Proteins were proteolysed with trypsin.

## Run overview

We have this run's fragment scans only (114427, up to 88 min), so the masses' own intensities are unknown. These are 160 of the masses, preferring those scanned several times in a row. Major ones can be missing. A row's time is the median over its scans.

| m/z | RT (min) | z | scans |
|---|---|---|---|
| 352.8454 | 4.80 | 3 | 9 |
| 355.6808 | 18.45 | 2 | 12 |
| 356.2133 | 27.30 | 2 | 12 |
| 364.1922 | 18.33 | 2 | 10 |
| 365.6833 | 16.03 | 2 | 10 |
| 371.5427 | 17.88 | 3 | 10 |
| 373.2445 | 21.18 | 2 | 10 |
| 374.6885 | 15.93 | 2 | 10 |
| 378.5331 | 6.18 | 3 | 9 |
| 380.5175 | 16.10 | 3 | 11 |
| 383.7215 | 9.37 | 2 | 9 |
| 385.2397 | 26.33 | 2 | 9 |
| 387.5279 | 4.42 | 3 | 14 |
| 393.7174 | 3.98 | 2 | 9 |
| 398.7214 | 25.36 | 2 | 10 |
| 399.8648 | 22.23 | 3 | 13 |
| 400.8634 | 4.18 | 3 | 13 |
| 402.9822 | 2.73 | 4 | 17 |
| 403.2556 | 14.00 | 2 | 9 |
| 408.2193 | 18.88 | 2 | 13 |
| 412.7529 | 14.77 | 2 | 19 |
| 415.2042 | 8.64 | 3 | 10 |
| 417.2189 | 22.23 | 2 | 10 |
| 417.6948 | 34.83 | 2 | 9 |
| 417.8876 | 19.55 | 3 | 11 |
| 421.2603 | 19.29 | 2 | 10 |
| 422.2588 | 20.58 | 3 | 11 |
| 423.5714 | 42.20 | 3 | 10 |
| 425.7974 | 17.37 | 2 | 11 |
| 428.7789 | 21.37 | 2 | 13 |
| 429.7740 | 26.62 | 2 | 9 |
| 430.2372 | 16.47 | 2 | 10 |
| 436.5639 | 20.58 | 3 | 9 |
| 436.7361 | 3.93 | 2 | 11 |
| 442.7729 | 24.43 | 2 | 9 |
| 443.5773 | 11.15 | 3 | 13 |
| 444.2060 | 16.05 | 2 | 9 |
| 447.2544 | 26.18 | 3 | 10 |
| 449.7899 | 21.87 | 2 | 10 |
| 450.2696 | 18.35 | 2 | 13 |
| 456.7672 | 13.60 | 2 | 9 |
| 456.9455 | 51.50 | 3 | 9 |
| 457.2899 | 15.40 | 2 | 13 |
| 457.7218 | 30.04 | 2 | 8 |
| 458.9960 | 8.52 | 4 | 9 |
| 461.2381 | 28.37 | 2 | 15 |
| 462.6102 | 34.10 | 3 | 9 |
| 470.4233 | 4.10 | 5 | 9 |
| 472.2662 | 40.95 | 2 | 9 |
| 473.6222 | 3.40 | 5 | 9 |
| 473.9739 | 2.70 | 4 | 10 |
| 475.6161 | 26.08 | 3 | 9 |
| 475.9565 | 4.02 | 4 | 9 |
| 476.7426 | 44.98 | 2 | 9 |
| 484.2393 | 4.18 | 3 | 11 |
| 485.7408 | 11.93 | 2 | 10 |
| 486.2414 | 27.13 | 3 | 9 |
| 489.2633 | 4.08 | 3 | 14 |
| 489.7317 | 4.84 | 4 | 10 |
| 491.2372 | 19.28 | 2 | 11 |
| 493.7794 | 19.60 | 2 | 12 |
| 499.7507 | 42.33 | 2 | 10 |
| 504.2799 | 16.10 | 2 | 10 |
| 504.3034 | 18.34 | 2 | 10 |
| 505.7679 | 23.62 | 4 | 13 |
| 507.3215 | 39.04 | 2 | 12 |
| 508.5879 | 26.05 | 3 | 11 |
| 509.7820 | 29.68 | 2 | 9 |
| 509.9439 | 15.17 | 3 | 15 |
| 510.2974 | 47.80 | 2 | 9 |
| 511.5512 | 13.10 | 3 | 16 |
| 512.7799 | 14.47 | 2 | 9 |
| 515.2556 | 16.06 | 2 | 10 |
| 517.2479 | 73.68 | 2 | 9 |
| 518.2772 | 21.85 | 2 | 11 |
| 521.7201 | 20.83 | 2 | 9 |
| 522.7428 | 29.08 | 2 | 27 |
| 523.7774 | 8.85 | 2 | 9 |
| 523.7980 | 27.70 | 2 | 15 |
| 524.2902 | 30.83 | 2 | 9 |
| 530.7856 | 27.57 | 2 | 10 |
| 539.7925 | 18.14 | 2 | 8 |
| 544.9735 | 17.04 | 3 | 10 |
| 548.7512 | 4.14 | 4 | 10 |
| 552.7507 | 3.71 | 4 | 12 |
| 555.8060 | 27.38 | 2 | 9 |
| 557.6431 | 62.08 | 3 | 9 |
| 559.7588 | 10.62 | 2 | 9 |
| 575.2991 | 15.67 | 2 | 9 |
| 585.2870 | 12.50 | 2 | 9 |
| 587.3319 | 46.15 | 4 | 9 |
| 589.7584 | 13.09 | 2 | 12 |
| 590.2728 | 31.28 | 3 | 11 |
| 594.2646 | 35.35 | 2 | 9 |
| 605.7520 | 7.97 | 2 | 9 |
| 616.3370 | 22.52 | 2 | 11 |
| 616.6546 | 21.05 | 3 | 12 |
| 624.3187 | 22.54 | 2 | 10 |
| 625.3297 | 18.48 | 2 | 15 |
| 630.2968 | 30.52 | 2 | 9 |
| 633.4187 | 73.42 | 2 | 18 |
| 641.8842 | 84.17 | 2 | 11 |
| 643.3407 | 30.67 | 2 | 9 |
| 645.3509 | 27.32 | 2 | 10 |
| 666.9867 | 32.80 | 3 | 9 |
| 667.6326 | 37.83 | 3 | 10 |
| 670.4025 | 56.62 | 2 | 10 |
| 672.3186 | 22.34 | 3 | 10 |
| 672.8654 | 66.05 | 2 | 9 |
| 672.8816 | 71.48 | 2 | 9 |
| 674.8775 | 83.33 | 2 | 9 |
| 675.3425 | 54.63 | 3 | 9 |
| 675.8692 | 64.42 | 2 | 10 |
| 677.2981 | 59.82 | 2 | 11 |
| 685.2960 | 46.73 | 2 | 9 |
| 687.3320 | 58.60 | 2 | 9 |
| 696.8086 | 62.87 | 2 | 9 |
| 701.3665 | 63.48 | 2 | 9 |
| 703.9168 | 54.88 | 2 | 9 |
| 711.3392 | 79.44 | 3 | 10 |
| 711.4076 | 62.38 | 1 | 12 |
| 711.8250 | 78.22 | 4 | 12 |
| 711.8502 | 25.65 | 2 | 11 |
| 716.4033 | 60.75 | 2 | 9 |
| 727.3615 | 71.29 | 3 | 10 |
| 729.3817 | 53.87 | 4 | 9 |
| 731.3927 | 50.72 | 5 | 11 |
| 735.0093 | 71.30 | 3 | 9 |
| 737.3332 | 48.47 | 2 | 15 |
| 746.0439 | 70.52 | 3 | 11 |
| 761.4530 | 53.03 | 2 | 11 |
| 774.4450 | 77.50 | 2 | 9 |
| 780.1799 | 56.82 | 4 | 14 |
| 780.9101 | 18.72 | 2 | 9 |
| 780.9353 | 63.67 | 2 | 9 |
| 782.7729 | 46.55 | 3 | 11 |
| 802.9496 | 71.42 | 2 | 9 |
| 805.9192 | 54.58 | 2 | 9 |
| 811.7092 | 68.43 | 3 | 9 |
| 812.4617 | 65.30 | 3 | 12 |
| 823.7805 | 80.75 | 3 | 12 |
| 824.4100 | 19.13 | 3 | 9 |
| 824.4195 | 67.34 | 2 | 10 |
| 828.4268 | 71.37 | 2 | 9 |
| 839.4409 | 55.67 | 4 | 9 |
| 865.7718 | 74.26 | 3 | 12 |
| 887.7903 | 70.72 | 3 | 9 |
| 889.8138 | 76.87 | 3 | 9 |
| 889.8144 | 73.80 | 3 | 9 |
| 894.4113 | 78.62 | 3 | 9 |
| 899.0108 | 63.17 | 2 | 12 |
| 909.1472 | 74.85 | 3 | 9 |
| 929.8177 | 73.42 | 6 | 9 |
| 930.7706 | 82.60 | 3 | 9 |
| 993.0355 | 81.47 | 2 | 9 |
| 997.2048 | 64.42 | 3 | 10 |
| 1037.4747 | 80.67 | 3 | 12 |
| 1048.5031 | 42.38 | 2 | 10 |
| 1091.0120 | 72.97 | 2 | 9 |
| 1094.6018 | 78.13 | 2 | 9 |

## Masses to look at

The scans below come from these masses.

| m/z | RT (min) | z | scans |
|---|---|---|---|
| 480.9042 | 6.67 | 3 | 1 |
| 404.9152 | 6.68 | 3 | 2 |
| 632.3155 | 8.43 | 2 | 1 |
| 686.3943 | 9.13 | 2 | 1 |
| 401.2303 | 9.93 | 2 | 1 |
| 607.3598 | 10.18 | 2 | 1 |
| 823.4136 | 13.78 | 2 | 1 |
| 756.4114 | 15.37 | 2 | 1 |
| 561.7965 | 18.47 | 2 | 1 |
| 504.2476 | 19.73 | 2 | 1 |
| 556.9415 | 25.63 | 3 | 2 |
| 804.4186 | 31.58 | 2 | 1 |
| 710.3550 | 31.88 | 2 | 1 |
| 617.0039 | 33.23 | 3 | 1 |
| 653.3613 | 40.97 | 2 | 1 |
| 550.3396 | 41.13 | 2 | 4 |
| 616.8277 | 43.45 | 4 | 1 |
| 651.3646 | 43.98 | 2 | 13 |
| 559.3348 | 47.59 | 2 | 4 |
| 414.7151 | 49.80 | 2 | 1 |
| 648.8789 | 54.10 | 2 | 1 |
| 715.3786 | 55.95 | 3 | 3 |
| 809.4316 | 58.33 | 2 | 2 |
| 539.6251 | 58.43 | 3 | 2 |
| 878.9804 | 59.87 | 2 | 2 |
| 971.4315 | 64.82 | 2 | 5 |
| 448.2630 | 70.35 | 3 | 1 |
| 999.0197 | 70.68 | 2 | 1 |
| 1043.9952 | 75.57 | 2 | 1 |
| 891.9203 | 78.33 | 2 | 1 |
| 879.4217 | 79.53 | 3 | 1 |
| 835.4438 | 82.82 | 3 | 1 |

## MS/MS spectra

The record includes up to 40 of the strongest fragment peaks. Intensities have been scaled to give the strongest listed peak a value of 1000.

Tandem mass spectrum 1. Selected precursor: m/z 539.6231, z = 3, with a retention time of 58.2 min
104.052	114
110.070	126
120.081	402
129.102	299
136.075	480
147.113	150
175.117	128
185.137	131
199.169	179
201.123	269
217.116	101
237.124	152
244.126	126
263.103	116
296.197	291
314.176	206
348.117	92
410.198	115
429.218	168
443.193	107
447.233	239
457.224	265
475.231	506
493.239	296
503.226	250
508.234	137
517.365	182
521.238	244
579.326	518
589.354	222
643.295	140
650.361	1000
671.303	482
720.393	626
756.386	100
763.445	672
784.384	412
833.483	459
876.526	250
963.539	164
Fragment matches: y1 +K 147.113, y5 589.354, y6 +M 720.393, y7 +L 833.483, b2 +KD 244.126, b4 +TY 508.234, b5 +Y 671.303, b6 +I 784.384, y1-H2O 129.102, a6 756.386, immonium M 104.052, immonium Y 136.075
Candidate peptides:
1) KDTYYILMESLIK 99%

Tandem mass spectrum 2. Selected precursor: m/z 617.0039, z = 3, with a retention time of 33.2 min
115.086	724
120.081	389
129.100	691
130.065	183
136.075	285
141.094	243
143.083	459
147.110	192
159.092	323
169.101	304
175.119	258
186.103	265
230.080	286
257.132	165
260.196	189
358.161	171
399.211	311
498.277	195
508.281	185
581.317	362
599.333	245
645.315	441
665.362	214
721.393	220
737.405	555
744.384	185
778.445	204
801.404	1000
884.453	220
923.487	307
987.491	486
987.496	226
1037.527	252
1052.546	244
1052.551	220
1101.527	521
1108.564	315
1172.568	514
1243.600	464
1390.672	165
Fragment matches: y4 508.281, y6 +NV 721.393, y7 +Y 884.453, y9 +PA 1052.546, b7-H2O 665.362, b8-H2O 778.445, immonium Y 136.075
Candidate peptides:
1) ETAGKPVIPAYNVLM(+15.99)TK with an M+1 precursor 90%

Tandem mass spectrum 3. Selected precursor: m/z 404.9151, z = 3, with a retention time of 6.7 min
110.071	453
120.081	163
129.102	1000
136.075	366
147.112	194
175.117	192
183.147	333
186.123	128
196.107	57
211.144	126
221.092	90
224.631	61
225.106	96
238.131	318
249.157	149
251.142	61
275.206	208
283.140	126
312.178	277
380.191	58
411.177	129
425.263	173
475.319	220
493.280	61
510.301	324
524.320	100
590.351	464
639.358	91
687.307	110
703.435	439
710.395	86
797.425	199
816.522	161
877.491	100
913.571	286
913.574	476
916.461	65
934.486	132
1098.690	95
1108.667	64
Fragment matches: y1 +K 147.112, y2 +K 275.206, y4 +SI 475.319, y5 +D 590.351, y6 +L 703.435, y7 +I 816.522, y8 +P 913.571, y10 +GK 1098.690, b5 510.301, y1-H2O 129.102, b3-NH3 283.140, b4-NH3 380.191, b5-NH3 493.280
Candidate peptides:
1) NGKPILDSIKK 99%

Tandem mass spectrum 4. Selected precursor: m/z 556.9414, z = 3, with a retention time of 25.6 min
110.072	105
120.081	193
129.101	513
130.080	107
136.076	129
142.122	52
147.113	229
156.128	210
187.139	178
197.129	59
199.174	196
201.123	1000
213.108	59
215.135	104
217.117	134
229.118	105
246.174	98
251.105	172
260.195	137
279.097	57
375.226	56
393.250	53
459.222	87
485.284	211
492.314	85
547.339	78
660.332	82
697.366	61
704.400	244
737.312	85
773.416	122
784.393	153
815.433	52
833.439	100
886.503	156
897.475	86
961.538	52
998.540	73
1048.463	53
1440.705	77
Fragment matches: y1 +K 147.113, y3 +FV 393.250, y3²⁺ 197.129, y4 +V 492.314, y6 +PD 704.400, y7 +E 833.439, y8 +K 961.538, y12 1440.705, b2 +DI 229.118, y1-H2O 129.101, y7-H2O 815.433, a2 201.123, int YS 251.105, int DY 279.097, int SNKE 459.222, immonium F 120.081, immonium Y 136.076
Candidate peptides:
1) DIDYSNKEPDVFVK 99%

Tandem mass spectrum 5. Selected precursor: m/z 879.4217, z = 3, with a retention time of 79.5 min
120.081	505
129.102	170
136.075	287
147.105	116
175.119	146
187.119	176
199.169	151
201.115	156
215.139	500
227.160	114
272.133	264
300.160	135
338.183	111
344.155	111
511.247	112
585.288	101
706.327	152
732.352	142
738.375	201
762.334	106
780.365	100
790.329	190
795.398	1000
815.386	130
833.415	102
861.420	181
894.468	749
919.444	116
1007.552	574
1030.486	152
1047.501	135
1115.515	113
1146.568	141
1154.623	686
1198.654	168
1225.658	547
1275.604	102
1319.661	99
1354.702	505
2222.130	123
Fragment matches: y6 706.327, y8 +NV 919.444, y9 +Q 1047.501, y10 +V 1146.568, b9 1115.515, y1-H2O 129.102, y9-NH3 1030.486, immonium F 120.081, immonium Y 136.075
Candidate peptides:
1) ILQDYFGYDINFVQNVTDIDDK with an M+1 precursor 45%
2) ILQDYFGYDIN(+0.98)FVQNVTDIDDK 15%
Either deamidation, or the instrument picked a heavier isotope.

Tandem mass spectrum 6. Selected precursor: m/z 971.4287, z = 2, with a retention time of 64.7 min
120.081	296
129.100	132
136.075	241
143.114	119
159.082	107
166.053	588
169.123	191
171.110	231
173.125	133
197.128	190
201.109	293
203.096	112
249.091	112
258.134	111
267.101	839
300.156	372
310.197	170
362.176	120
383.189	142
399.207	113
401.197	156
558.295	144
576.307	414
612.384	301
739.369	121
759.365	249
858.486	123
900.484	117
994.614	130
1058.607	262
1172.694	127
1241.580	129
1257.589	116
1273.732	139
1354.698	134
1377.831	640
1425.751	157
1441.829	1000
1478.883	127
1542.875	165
Fragment matches: y1 +M(+15.99) 166.053, y2 +T 267.101, y5 +PVL 576.307, y6 +Y 739.369, y2-H2O 249.091, y3-H2O 362.176, y5-H2O 558.295, immonium F 120.081, immonium Y 136.075
Candidate peptides:
1) FGDSAAEYQSFYPVLTM(+15.99) 90%

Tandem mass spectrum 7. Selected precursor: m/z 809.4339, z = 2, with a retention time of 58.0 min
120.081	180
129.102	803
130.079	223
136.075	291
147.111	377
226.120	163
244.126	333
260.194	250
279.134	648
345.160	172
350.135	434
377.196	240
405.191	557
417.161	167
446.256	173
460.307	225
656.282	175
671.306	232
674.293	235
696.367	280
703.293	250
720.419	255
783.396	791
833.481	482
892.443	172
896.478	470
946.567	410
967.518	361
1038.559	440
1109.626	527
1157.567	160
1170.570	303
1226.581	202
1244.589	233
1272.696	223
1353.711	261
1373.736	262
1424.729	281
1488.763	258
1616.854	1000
Fragment matches: y1 +K 147.111, y2 +I 260.194, y4 +SL 460.307, y7 +LME 833.481, y8 +I 946.567, y9 +Y 1109.626, y10 +Y 1272.696, y11 +T 1373.736, y12 +D 1488.763, b2 +KD 244.126, b5 +TYY 671.306, b9 1157.567, b10 +S 1244.589, y1-H2O 129.102, b2-H2O 226.120, b10-H2O 1226.581, prec 1616.854, immonium Y 136.075
Candidate peptides:
1) KDTYYILMESLIK with an M+1 precursor 99%

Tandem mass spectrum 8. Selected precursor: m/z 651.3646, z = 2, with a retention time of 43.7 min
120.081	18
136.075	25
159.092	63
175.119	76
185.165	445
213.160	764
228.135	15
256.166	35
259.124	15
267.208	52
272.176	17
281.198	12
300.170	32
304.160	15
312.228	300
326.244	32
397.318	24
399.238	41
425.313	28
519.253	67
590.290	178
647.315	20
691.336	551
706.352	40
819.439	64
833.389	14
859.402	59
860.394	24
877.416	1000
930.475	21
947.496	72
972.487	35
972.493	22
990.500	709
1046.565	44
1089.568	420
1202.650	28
Fragment matches: y1 +R 175.119, y2 +E 304.160, y4 +NT 519.253, y5 +A 590.290, y6 +T 691.336, y7 +W 877.416, y8 +L 990.500, y9 +V 1089.568, y10 +L 1202.650, b2 +VL 213.160, b3 +V 312.228, b4 +L 425.313, y7-H2O 859.402, y7-NH3 860.394, y8-H2O 972.493, a2 185.165, a4 397.318, int LW-CO 272.176, int LW 300.170, int LVL 326.244, int VLW 399.238, immonium W 159.092
Candidate peptides:
1) VLVLWTANTER 98%

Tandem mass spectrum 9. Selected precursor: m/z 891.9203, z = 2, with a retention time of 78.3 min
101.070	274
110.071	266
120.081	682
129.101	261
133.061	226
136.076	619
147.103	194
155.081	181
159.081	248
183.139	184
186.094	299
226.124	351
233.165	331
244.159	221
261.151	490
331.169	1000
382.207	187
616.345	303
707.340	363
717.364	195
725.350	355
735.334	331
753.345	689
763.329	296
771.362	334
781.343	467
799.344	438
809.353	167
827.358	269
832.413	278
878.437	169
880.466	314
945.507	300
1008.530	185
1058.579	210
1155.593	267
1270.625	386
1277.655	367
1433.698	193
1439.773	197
Fragment matches: y7 880.466, y8 +Q 1008.530, y9 +F 1155.593, y10 +D 1270.625, y11 +Y 1433.698, immonium Q 101.070, immonium F 120.081, immonium Y 136.076
Candidate peptides:
1) ANYYDFQSFLNIMR with an M+1 precursor 85%

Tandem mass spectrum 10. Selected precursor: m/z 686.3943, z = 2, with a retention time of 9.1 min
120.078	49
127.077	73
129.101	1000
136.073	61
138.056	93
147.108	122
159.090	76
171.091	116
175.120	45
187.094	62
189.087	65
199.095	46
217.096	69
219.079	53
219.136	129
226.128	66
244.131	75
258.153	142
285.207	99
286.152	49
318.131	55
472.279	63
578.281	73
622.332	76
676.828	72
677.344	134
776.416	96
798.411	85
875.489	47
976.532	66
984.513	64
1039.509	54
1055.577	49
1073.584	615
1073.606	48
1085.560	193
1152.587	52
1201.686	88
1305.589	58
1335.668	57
Fragment matches: y6 578.281, y7 +V 677.344, y8 +V 776.416, y9 +V 875.489, y10 +T 976.532, y11 +P 1073.584, y12 +K 1201.686, y1-H2O 129.101, y11-H2O 1055.577
Candidate peptides:
1) GLKPTVVVSAEGSK 99%

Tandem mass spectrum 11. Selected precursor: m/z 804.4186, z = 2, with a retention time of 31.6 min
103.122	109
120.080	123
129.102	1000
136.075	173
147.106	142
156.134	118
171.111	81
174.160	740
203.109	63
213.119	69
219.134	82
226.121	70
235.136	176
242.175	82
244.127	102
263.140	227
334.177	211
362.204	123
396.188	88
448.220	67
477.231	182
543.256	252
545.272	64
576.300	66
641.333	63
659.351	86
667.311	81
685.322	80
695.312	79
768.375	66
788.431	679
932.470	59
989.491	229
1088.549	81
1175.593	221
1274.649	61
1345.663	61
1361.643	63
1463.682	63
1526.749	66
Fragment matches: y4 362.204, y5 +N(+0.98) 477.231, y6 +V 576.300, y9 +NEL 932.470, y10 +G 989.491, y12 +SV 1175.593, b2 +VY 263.140, b3 +A 334.177, y1-H2O 129.102, immonium Y 136.075
Candidate peptides:
1) VYAVSVGNELVN(+0.98)SGAK 98%

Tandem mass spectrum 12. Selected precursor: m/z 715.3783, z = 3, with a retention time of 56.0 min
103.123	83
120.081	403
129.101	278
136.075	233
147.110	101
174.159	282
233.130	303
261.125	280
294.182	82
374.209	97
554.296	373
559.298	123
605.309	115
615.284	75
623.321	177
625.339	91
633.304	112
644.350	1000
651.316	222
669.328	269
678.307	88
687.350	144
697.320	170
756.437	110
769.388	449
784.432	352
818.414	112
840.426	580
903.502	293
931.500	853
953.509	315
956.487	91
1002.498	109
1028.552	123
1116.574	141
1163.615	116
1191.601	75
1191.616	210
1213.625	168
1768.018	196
Fragment matches: y2 +FK 294.182, y4 +PY 554.296, y5 +A 625.339, y7 +GS 769.388, y8 +A 840.426, y9 +L 953.509, y10 +Y 1116.574, y11 +P 1213.625, b7 784.432, b8 +F 931.500, b9 +P 1028.552, b10 +Y 1191.616, y1-H2O 129.101, a7 756.437, a8 903.502, a10 1163.615, int PY-CO 233.130, int PY 261.125, int PYL 374.209, immonium F 120.081, immonium Y 136.075
Candidate peptides:
1) IGRQESLFPYLAGSAPYFK 99%

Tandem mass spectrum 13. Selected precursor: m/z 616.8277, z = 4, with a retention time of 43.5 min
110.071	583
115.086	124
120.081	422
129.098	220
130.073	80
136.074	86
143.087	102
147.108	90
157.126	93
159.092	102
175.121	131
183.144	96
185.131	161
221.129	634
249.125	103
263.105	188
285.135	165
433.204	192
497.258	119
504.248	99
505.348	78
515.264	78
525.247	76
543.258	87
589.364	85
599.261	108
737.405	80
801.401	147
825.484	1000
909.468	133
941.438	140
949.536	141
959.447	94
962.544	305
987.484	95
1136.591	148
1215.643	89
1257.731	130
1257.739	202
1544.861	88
Fragment matches: y1 +R 175.121, y7 825.484, y8 +H 962.544, y11 +PVV 1257.731, y14 +TSV 1544.861, b2 +TF 249.125, b20-H2O²⁺ 1136.591, a2 221.129, int YEHL 543.258, immonium H 110.071, immonium F 120.081, immonium Y 136.074
Candidate peptides:
1) TFEYEHLTSVPVVHPIPITER 90%

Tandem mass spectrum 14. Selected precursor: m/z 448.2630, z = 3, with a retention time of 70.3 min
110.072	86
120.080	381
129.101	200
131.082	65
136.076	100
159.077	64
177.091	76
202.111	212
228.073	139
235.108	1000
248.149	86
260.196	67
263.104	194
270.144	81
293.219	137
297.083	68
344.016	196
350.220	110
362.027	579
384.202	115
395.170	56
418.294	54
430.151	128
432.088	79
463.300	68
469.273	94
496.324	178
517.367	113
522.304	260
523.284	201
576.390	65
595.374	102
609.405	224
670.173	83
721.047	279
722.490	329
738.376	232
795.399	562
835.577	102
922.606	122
Fragment matches: y2 +LK 260.196, y4 +HV 496.324, y5 +L 609.405, y6 +L 722.490, y7 +L 835.577, y7²⁺ 418.294, y8 +S 922.606, b2 +DF 263.104, y1-H2O 129.101, a2 235.108, int LHV 350.220, int LLHV 463.300, immonium H 110.072, immonium F 120.080
Candidate peptides:
1) DFASSLLLHVLK 99%

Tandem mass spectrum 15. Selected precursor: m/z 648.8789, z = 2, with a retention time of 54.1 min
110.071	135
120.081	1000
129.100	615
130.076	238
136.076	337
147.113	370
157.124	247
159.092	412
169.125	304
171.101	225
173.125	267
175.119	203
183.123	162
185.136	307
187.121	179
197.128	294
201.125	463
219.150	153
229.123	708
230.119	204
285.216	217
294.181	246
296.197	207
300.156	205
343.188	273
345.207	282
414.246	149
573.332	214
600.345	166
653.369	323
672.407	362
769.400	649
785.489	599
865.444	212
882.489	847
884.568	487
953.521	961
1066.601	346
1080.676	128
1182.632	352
Fragment matches: y1 +R 175.119, y5 573.332, y6 +V 672.407, y7 +I 785.489, y8 +V 884.568, y10 +PV 1080.676
Candidate peptides:
1) TDPVVIVAIVDR 90%

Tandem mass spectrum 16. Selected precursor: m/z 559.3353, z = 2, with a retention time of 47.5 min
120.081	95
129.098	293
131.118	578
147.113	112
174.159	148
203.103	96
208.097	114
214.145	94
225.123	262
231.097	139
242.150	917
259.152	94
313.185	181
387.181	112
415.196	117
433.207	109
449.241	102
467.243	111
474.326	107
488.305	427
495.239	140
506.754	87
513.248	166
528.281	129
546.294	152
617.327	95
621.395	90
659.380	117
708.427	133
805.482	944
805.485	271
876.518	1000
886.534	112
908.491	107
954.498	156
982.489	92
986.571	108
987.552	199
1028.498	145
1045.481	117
Fragment matches: y1 +K 147.113, y4 +TLL 474.326, y5 +F 621.395, y6 +S 708.427, y7 +P 805.482, y8 +A 876.518, b2 +LQ 242.150, b3 +A 313.185, y9-H2O 986.571, y9-NH3 987.552, b2-NH3 225.123, int PSFT 433.207, int SFTL 449.241, int PSFTL 546.294, int PSFTLL 659.380, immonium F 120.081
Candidate peptides:
1) LQAPSFTLLK 99%

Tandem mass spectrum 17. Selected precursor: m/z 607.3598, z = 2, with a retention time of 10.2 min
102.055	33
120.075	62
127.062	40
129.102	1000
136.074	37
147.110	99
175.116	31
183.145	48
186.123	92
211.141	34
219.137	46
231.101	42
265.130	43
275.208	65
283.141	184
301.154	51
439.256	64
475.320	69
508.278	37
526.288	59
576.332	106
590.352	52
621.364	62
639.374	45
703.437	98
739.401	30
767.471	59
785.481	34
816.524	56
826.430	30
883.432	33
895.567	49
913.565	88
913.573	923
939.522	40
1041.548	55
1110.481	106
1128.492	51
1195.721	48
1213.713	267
Against scan 3, this peptide measures about 0.98 Da heavier. The peaks in common include that scan's y1, y2, y4, y5, y6, y7 and y8.
Fragment matches: y1 +K 147.110, y2 +K 275.208, y4 +SI 475.320, y5 +D 590.352, y6 +L 703.437, y7 +I 816.524, y8 +P 913.573, b3 +N(+0.98)GK 301.154, b7 739.401, b8 +S 826.430, b9 +I 939.522, y1-H2O 129.102, y8-H2O 895.567, b3-H2O 283.141, prec 1213.713, int PILD 439.256, int PILDS 526.288, int PILDSI 639.374
Candidate peptides:
1) N(+0.98)GKPILDSIKK 98%

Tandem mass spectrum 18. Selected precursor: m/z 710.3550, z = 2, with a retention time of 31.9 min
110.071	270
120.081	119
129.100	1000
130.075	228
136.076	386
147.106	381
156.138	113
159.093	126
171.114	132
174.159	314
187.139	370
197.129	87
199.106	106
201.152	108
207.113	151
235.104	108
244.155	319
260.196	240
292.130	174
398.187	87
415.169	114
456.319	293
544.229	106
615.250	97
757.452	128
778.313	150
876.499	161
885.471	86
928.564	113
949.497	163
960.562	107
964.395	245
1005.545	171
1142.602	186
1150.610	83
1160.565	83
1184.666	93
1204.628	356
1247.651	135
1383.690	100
Fragment matches: y2 +LK 260.196, y4 +PV 456.319, y7 +AYW 876.499, y8 +E 1005.545, y9 +H 1142.602, b3 +YNH 415.169, b5 +EA 615.250, b6 +Y 778.313, b7 +W 964.395, y1-H2O 129.100, immonium H 110.071, immonium Y 136.076, immonium W 159.093
Candidate peptides:
1) YNHEAYWPVLK 99%

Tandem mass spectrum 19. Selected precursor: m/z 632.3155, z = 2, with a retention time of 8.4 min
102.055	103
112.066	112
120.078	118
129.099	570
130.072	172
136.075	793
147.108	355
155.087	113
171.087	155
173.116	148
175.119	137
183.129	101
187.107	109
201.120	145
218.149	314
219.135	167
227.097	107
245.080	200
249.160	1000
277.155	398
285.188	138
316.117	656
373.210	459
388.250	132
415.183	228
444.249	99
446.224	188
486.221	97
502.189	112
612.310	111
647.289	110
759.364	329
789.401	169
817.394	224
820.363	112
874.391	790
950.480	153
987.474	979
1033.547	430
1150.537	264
Fragment matches: y3 +PEK 373.210, y4 +A 444.249, y7 +SNN 759.364, y8 +D 874.391, y9 +I 987.474, y10 +Y 1150.537, b2 +IY 277.155, a2 249.160, immonium E 102.055, immonium Y 136.075
Candidate peptides:
1) IYIDSNNAPEK 99%

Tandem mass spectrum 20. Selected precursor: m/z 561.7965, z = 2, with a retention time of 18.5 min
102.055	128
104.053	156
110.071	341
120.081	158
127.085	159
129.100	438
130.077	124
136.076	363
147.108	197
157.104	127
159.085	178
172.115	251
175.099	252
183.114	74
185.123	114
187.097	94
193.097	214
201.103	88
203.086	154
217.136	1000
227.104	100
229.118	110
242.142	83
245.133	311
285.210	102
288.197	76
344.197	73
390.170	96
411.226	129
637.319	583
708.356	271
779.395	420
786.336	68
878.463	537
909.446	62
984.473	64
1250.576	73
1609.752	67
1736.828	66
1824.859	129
Fragment matches: y3 +YTK 411.226, y5 +PE 637.319, y6 +A 708.356, y7 +A 779.395, y8 +V 878.463, b2 +MI 245.133, b3 +V 344.197, a2 217.136, int PE 227.104, immonium E 102.055, immonium M 104.053, immonium Y 136.076
Candidate peptides:
1) MIVAAPEYTK 99%

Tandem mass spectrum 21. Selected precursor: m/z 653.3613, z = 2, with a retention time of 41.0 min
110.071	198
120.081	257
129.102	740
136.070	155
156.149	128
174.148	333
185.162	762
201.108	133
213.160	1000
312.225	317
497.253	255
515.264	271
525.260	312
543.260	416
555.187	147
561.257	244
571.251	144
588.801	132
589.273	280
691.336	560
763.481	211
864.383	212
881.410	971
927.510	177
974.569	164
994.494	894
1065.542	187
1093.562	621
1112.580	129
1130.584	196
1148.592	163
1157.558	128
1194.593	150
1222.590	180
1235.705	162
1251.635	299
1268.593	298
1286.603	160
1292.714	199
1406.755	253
Fragment matches: y6 691.336, y7 +W(+3.99) 881.410, y8 +L 994.494, y9 +V 1093.562, b2 +VL 213.160, b3 +V 312.225, y7-NH3 864.383, a2 185.162
Candidate peptides:
1) VLVLW(+3.99)TANTER 35%

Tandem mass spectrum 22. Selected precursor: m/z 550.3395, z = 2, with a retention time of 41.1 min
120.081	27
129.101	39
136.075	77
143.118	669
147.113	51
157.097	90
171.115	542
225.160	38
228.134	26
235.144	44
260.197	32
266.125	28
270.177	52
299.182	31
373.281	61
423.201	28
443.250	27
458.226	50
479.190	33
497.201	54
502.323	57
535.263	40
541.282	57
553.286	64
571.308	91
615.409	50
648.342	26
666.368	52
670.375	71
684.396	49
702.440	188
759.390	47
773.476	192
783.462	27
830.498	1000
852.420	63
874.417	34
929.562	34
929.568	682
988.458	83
Fragment matches: y1 +K 147.113, y2 +I 260.197, y3 +L 373.281, y4 +E 502.323, y5 +L 615.409, y6 +S 702.440, y7 +A 773.476, y8 +G 830.498, y9 +V 929.568, b2 +AV 171.115, y1-H2O 129.101, a2 143.118, int VG 157.097, int VGA 228.134, int SLEL 443.250
Candidate peptides:
1) AVVGASLELIK 99%
Likely also present: HQLSSLADVYVNDAFGTAHR (4+, m/z 551.02): b2 266.125, y5 541.282, y7 759.390, b8 852.420, y8 874.417, y9 988.458

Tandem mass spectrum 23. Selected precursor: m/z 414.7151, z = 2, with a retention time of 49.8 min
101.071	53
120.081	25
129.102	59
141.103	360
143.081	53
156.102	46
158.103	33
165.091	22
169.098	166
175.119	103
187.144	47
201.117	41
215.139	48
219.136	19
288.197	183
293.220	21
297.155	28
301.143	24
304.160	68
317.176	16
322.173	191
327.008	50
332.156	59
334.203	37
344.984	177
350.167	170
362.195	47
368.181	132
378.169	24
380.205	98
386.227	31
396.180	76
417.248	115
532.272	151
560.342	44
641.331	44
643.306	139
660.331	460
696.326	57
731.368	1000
Fragment matches: y1 +R 175.119, y3 +EL 417.248, y4 +D 532.272, y5 +Q 660.331, y6 +A 731.368, b2 +PA 169.098, b3 +Q 297.155, y5-NH3 643.306, a2 141.103, immonium Q 101.071
Candidate peptides:
1) PAQDELR 99%

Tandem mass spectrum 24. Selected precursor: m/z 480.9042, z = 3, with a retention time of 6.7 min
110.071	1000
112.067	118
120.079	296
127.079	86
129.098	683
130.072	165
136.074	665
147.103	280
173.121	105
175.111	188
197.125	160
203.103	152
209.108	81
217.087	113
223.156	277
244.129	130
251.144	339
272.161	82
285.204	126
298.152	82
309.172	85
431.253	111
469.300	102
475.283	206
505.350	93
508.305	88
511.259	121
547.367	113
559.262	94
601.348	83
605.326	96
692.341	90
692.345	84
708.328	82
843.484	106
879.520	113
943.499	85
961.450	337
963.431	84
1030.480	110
Fragment matches: y3 +HAA 298.152, y6 +GHL 605.326, y9 +DDQ 963.431, b7 708.328, b10 +QGH 1030.480, a2 223.156, immonium H 110.071
Candidate peptides:
1) HLAGVDDQGHLHAA 65%

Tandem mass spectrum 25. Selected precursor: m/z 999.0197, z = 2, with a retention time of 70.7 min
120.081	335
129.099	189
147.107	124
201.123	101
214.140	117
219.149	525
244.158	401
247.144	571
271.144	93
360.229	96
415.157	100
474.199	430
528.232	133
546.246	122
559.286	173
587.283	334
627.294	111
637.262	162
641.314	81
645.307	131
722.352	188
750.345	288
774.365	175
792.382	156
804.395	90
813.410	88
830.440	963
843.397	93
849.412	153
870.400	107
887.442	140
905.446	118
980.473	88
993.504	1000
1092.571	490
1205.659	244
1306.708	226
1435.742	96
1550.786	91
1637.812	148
Fragment matches: y7 830.440, y8 +Y 993.504, y9 +V 1092.571, y10 +L 1205.659, y11 +T 1306.708, y12 +E 1435.742, y13 +D 1550.786, y14 +S 1637.812, b2 +FV 247.144, b3 +L 360.229, b7 792.382, y7-NH3 813.410, b7-H2O 774.365, b8-H2O 887.442, a2 219.149, int LS 201.123, int PFND 474.199, int PFNDI 587.283, immonium F 120.081
Candidate peptides:
1) FVLSDETLVYPFNDIPK 99%

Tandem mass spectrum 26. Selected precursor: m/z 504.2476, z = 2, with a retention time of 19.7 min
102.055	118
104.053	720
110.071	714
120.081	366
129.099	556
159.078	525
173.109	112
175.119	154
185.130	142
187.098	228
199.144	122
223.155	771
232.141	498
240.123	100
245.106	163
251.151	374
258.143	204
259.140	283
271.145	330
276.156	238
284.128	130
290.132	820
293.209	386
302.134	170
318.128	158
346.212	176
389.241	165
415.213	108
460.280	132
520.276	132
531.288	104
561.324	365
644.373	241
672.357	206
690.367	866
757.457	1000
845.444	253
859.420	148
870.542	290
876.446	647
Fragment matches: y2 +EK 276.156, y3 +I 389.241, y4 +A 460.280, y5 +T 561.324, y6 +E 690.367, y7 +W 876.446, b2 +MW 318.128, y2-H2O 258.143, y6-H2O 672.357, y7-NH3 859.420, a2 290.132, int ETA 302.134, immonium E 102.055, immonium M 104.053
Candidate peptides:
1) MWETAIEK 99%
Likely also present: HIILLADGR (2+, m/z 504.30): y1 175.119, y2 232.141, b2 251.151, y5 531.288, y6 644.373, y7 757.457, y8 870.542

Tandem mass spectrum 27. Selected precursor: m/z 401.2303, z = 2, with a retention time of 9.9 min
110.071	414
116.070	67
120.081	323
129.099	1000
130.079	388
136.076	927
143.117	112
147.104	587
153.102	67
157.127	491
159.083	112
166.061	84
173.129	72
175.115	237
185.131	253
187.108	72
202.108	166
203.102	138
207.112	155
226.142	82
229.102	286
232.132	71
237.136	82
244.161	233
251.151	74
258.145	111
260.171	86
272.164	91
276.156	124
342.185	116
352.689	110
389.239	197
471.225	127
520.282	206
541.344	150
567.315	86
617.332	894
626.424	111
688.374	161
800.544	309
Fragment matches: y2 +EK 276.156, y3 +I 389.239, y4 +M 520.282, y5 +P 617.332, y6 +A 688.374, b2 +IA 185.131, y2-H2O 258.145, int PMI 342.185, int PMIE 471.225
Candidate peptides:
1) IAPMIEK 95%

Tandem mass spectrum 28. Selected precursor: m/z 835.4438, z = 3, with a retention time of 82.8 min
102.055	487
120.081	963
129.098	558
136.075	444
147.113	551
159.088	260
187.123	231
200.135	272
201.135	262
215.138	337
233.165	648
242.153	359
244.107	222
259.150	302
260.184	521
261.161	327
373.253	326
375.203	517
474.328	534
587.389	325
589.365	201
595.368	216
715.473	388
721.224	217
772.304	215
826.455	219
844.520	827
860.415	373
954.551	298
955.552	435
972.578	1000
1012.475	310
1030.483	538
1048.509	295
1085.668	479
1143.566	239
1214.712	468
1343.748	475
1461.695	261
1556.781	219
Fragment matches: y1 +K 147.113, y4 +TLL 474.328, y6 +QI 715.473, y7 +E 844.520, y8 +Q 972.578, y9 +L 1085.668, y10 +E 1214.712, y11 +E 1343.748, b2 +FI 261.161, b3 +N 375.203, b7 860.415, b9 +ST 1048.509, y8-H2O 954.551, y8-NH3 955.552, b9-H2O 1030.483, b10-H2O 1143.566, a2 233.165, int TI 215.138, int LQ 242.153, immonium E 102.055, immonium F 120.081
Candidate peptides:
1) FINIDQESTIEELQEQITLLK 99%

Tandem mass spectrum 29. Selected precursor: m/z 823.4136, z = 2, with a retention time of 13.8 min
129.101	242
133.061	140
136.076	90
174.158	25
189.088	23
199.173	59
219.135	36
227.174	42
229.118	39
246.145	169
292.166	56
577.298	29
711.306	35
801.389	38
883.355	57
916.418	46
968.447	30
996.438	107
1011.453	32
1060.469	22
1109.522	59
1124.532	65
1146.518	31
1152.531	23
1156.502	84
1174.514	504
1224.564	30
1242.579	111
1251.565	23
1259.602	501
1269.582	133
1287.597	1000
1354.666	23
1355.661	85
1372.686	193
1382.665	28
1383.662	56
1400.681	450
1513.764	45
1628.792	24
Fragment matches: y1 +N 133.061, y2 +I 246.145, y13 1354.666, b2 +YK 292.166, b5 +GEV 577.298, b7 +SH 801.389, b8 +D 916.418, b10 +GS 1060.469, b11 +N 1174.514, b12 +L 1287.597, b13 +I 1400.681, b14 +I 1513.764, y2-NH3 229.118, b11-H2O 1156.502, b12-H2O 1269.582, b13-H2O 1382.665, b13-NH3 1383.662, a11 1146.518, a12 1259.602, a13 1372.686, int LI 227.174, immonium Y 136.076
Candidate peptides:
1) YKGEVSHDGSNLIIN 98%

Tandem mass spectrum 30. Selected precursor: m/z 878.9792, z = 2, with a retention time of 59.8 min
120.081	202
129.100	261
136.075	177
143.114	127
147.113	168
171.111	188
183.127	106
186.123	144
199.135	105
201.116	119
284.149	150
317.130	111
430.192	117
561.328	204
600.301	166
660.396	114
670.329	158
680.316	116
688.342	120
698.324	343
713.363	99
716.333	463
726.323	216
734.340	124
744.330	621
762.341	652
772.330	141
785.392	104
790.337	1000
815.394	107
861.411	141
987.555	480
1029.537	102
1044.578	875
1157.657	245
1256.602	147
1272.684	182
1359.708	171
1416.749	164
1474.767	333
Fragment matches: y1 +K 147.113, y5 561.328, y6 +V 660.396, y9 +PVM 987.555, y10 +G 1044.578, y11 +L 1157.657, y12 +D 1272.684, y13 +S 1359.708, y14 +G 1416.749, b2 +IG 171.111, b7 600.301
Candidate peptides:
1) IGIGGSDLGPVMVTEALK 99%

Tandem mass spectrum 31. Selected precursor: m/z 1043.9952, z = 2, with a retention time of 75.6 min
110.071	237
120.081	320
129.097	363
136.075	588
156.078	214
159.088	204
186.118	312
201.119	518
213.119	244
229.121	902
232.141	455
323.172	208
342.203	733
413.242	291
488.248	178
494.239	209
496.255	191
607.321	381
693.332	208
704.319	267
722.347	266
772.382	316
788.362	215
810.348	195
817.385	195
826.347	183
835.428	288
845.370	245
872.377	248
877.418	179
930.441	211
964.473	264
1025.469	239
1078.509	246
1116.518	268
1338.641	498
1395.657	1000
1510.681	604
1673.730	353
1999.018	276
Fragment matches: y2 +GR 232.141, y4 +FD 494.239, y5 +L 607.321, y6 +D 722.347, y7 +L 835.428, y8 +E 964.473, y9 +N 1078.509, y11 +PY 1338.641, y12 +G 1395.657, y13 +D 1510.681, y14 +Y 1673.730, b2 +DL 229.121, b3 +L 342.203, b4 +A 413.242, a2 201.119, immonium F 120.081, immonium Y 136.075
Candidate peptides:
1) DLLAYDGPYNELDLFDGR with an M+1 precursor 99%

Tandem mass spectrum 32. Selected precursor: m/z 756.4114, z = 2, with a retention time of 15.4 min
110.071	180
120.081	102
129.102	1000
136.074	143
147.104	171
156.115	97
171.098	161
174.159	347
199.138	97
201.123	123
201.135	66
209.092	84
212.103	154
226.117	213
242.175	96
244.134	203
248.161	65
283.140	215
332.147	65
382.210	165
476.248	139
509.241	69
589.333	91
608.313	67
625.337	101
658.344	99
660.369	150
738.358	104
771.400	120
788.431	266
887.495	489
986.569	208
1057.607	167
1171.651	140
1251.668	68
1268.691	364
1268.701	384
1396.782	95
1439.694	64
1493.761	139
Fragment matches: y2 +TK 248.161, y4 +NN 476.248, y5 +I 589.333, y6 +A 660.369, y7 +Q 788.431, y8 +V 887.495, y9 +V 986.569, y10 +A 1057.607, y11 +N 1171.651, y12 +P 1268.691, y13 +K 1396.782, b6 625.337, y1-H2O 129.102, y7-NH3 771.400, y12-NH3 1251.668, b2-H2O 226.117, b5-NH3 509.241, b6-NH3 608.313, int PNA 283.140, int PNAV 382.210
Candidate peptides:
1) DKPNAVVQAINNTK 99%

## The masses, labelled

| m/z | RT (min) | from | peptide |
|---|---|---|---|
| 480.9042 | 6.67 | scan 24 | HLAGVDDQGHLHAA (uncertain) |
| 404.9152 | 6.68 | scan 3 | NGKPILDSIKK |
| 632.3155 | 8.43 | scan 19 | IYIDSNNAPEK |
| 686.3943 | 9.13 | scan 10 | GLKPTVVVSAEGSK |
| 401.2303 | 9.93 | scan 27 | IAPMIEK |
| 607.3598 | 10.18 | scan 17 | N(+0.98)GKPILDSIKK |
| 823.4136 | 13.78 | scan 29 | YKGEVSHDGSNLIIN |
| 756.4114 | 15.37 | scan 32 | DKPNAVVQAINNTK |
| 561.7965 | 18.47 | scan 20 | MIVAAPEYTK |
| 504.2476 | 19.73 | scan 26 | MWETAIEK |
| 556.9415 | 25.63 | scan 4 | DIDYSNKEPDVFVK |
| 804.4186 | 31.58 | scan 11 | VYAVSVGNELVN(+0.98)SGAK |
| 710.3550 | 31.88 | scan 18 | YNHEAYWPVLK |
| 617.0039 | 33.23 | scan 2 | ETAGKPVIPAYNVLM(+15.99)TK with an M+1 precursor |
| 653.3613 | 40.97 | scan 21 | VLVLW(+3.99)TANTER (only a guess) |
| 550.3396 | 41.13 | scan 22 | AVVGASLELIK |
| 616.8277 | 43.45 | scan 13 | TFEYEHLTSVPVVHPIPITER |
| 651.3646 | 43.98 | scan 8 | VLVLWTANTER |
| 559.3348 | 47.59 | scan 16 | LQAPSFTLLK |
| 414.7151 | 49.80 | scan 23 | PAQDELR |
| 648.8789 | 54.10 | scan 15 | TDPVVIVAIVDR |
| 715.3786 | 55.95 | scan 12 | IGRQESLFPYLAGSAPYFK |
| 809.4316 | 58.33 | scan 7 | KDTYYILMESLIK with an M+1 precursor |
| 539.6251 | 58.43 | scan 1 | KDTYYILMESLIK |
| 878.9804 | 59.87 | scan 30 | IGIGGSDLGPVMVTEALK |
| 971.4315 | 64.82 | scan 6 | FGDSAAEYQSFYPVLTM(+15.99) |
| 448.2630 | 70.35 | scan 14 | DFASSLLLHVLK |
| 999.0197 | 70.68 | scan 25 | FVLSDETLVYPFNDIPK |
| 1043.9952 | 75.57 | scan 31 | DLLAYDGPYNELDLFDGR with an M+1 precursor |
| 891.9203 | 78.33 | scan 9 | ANYYDFQSFLNIMR with an M+1 precursor |
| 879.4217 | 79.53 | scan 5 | ILQDYFGYDINFVQNVTDIDDK with an M+1 precursor (only a guess) |
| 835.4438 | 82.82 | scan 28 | FINIDQESTIEELQEQITLLK |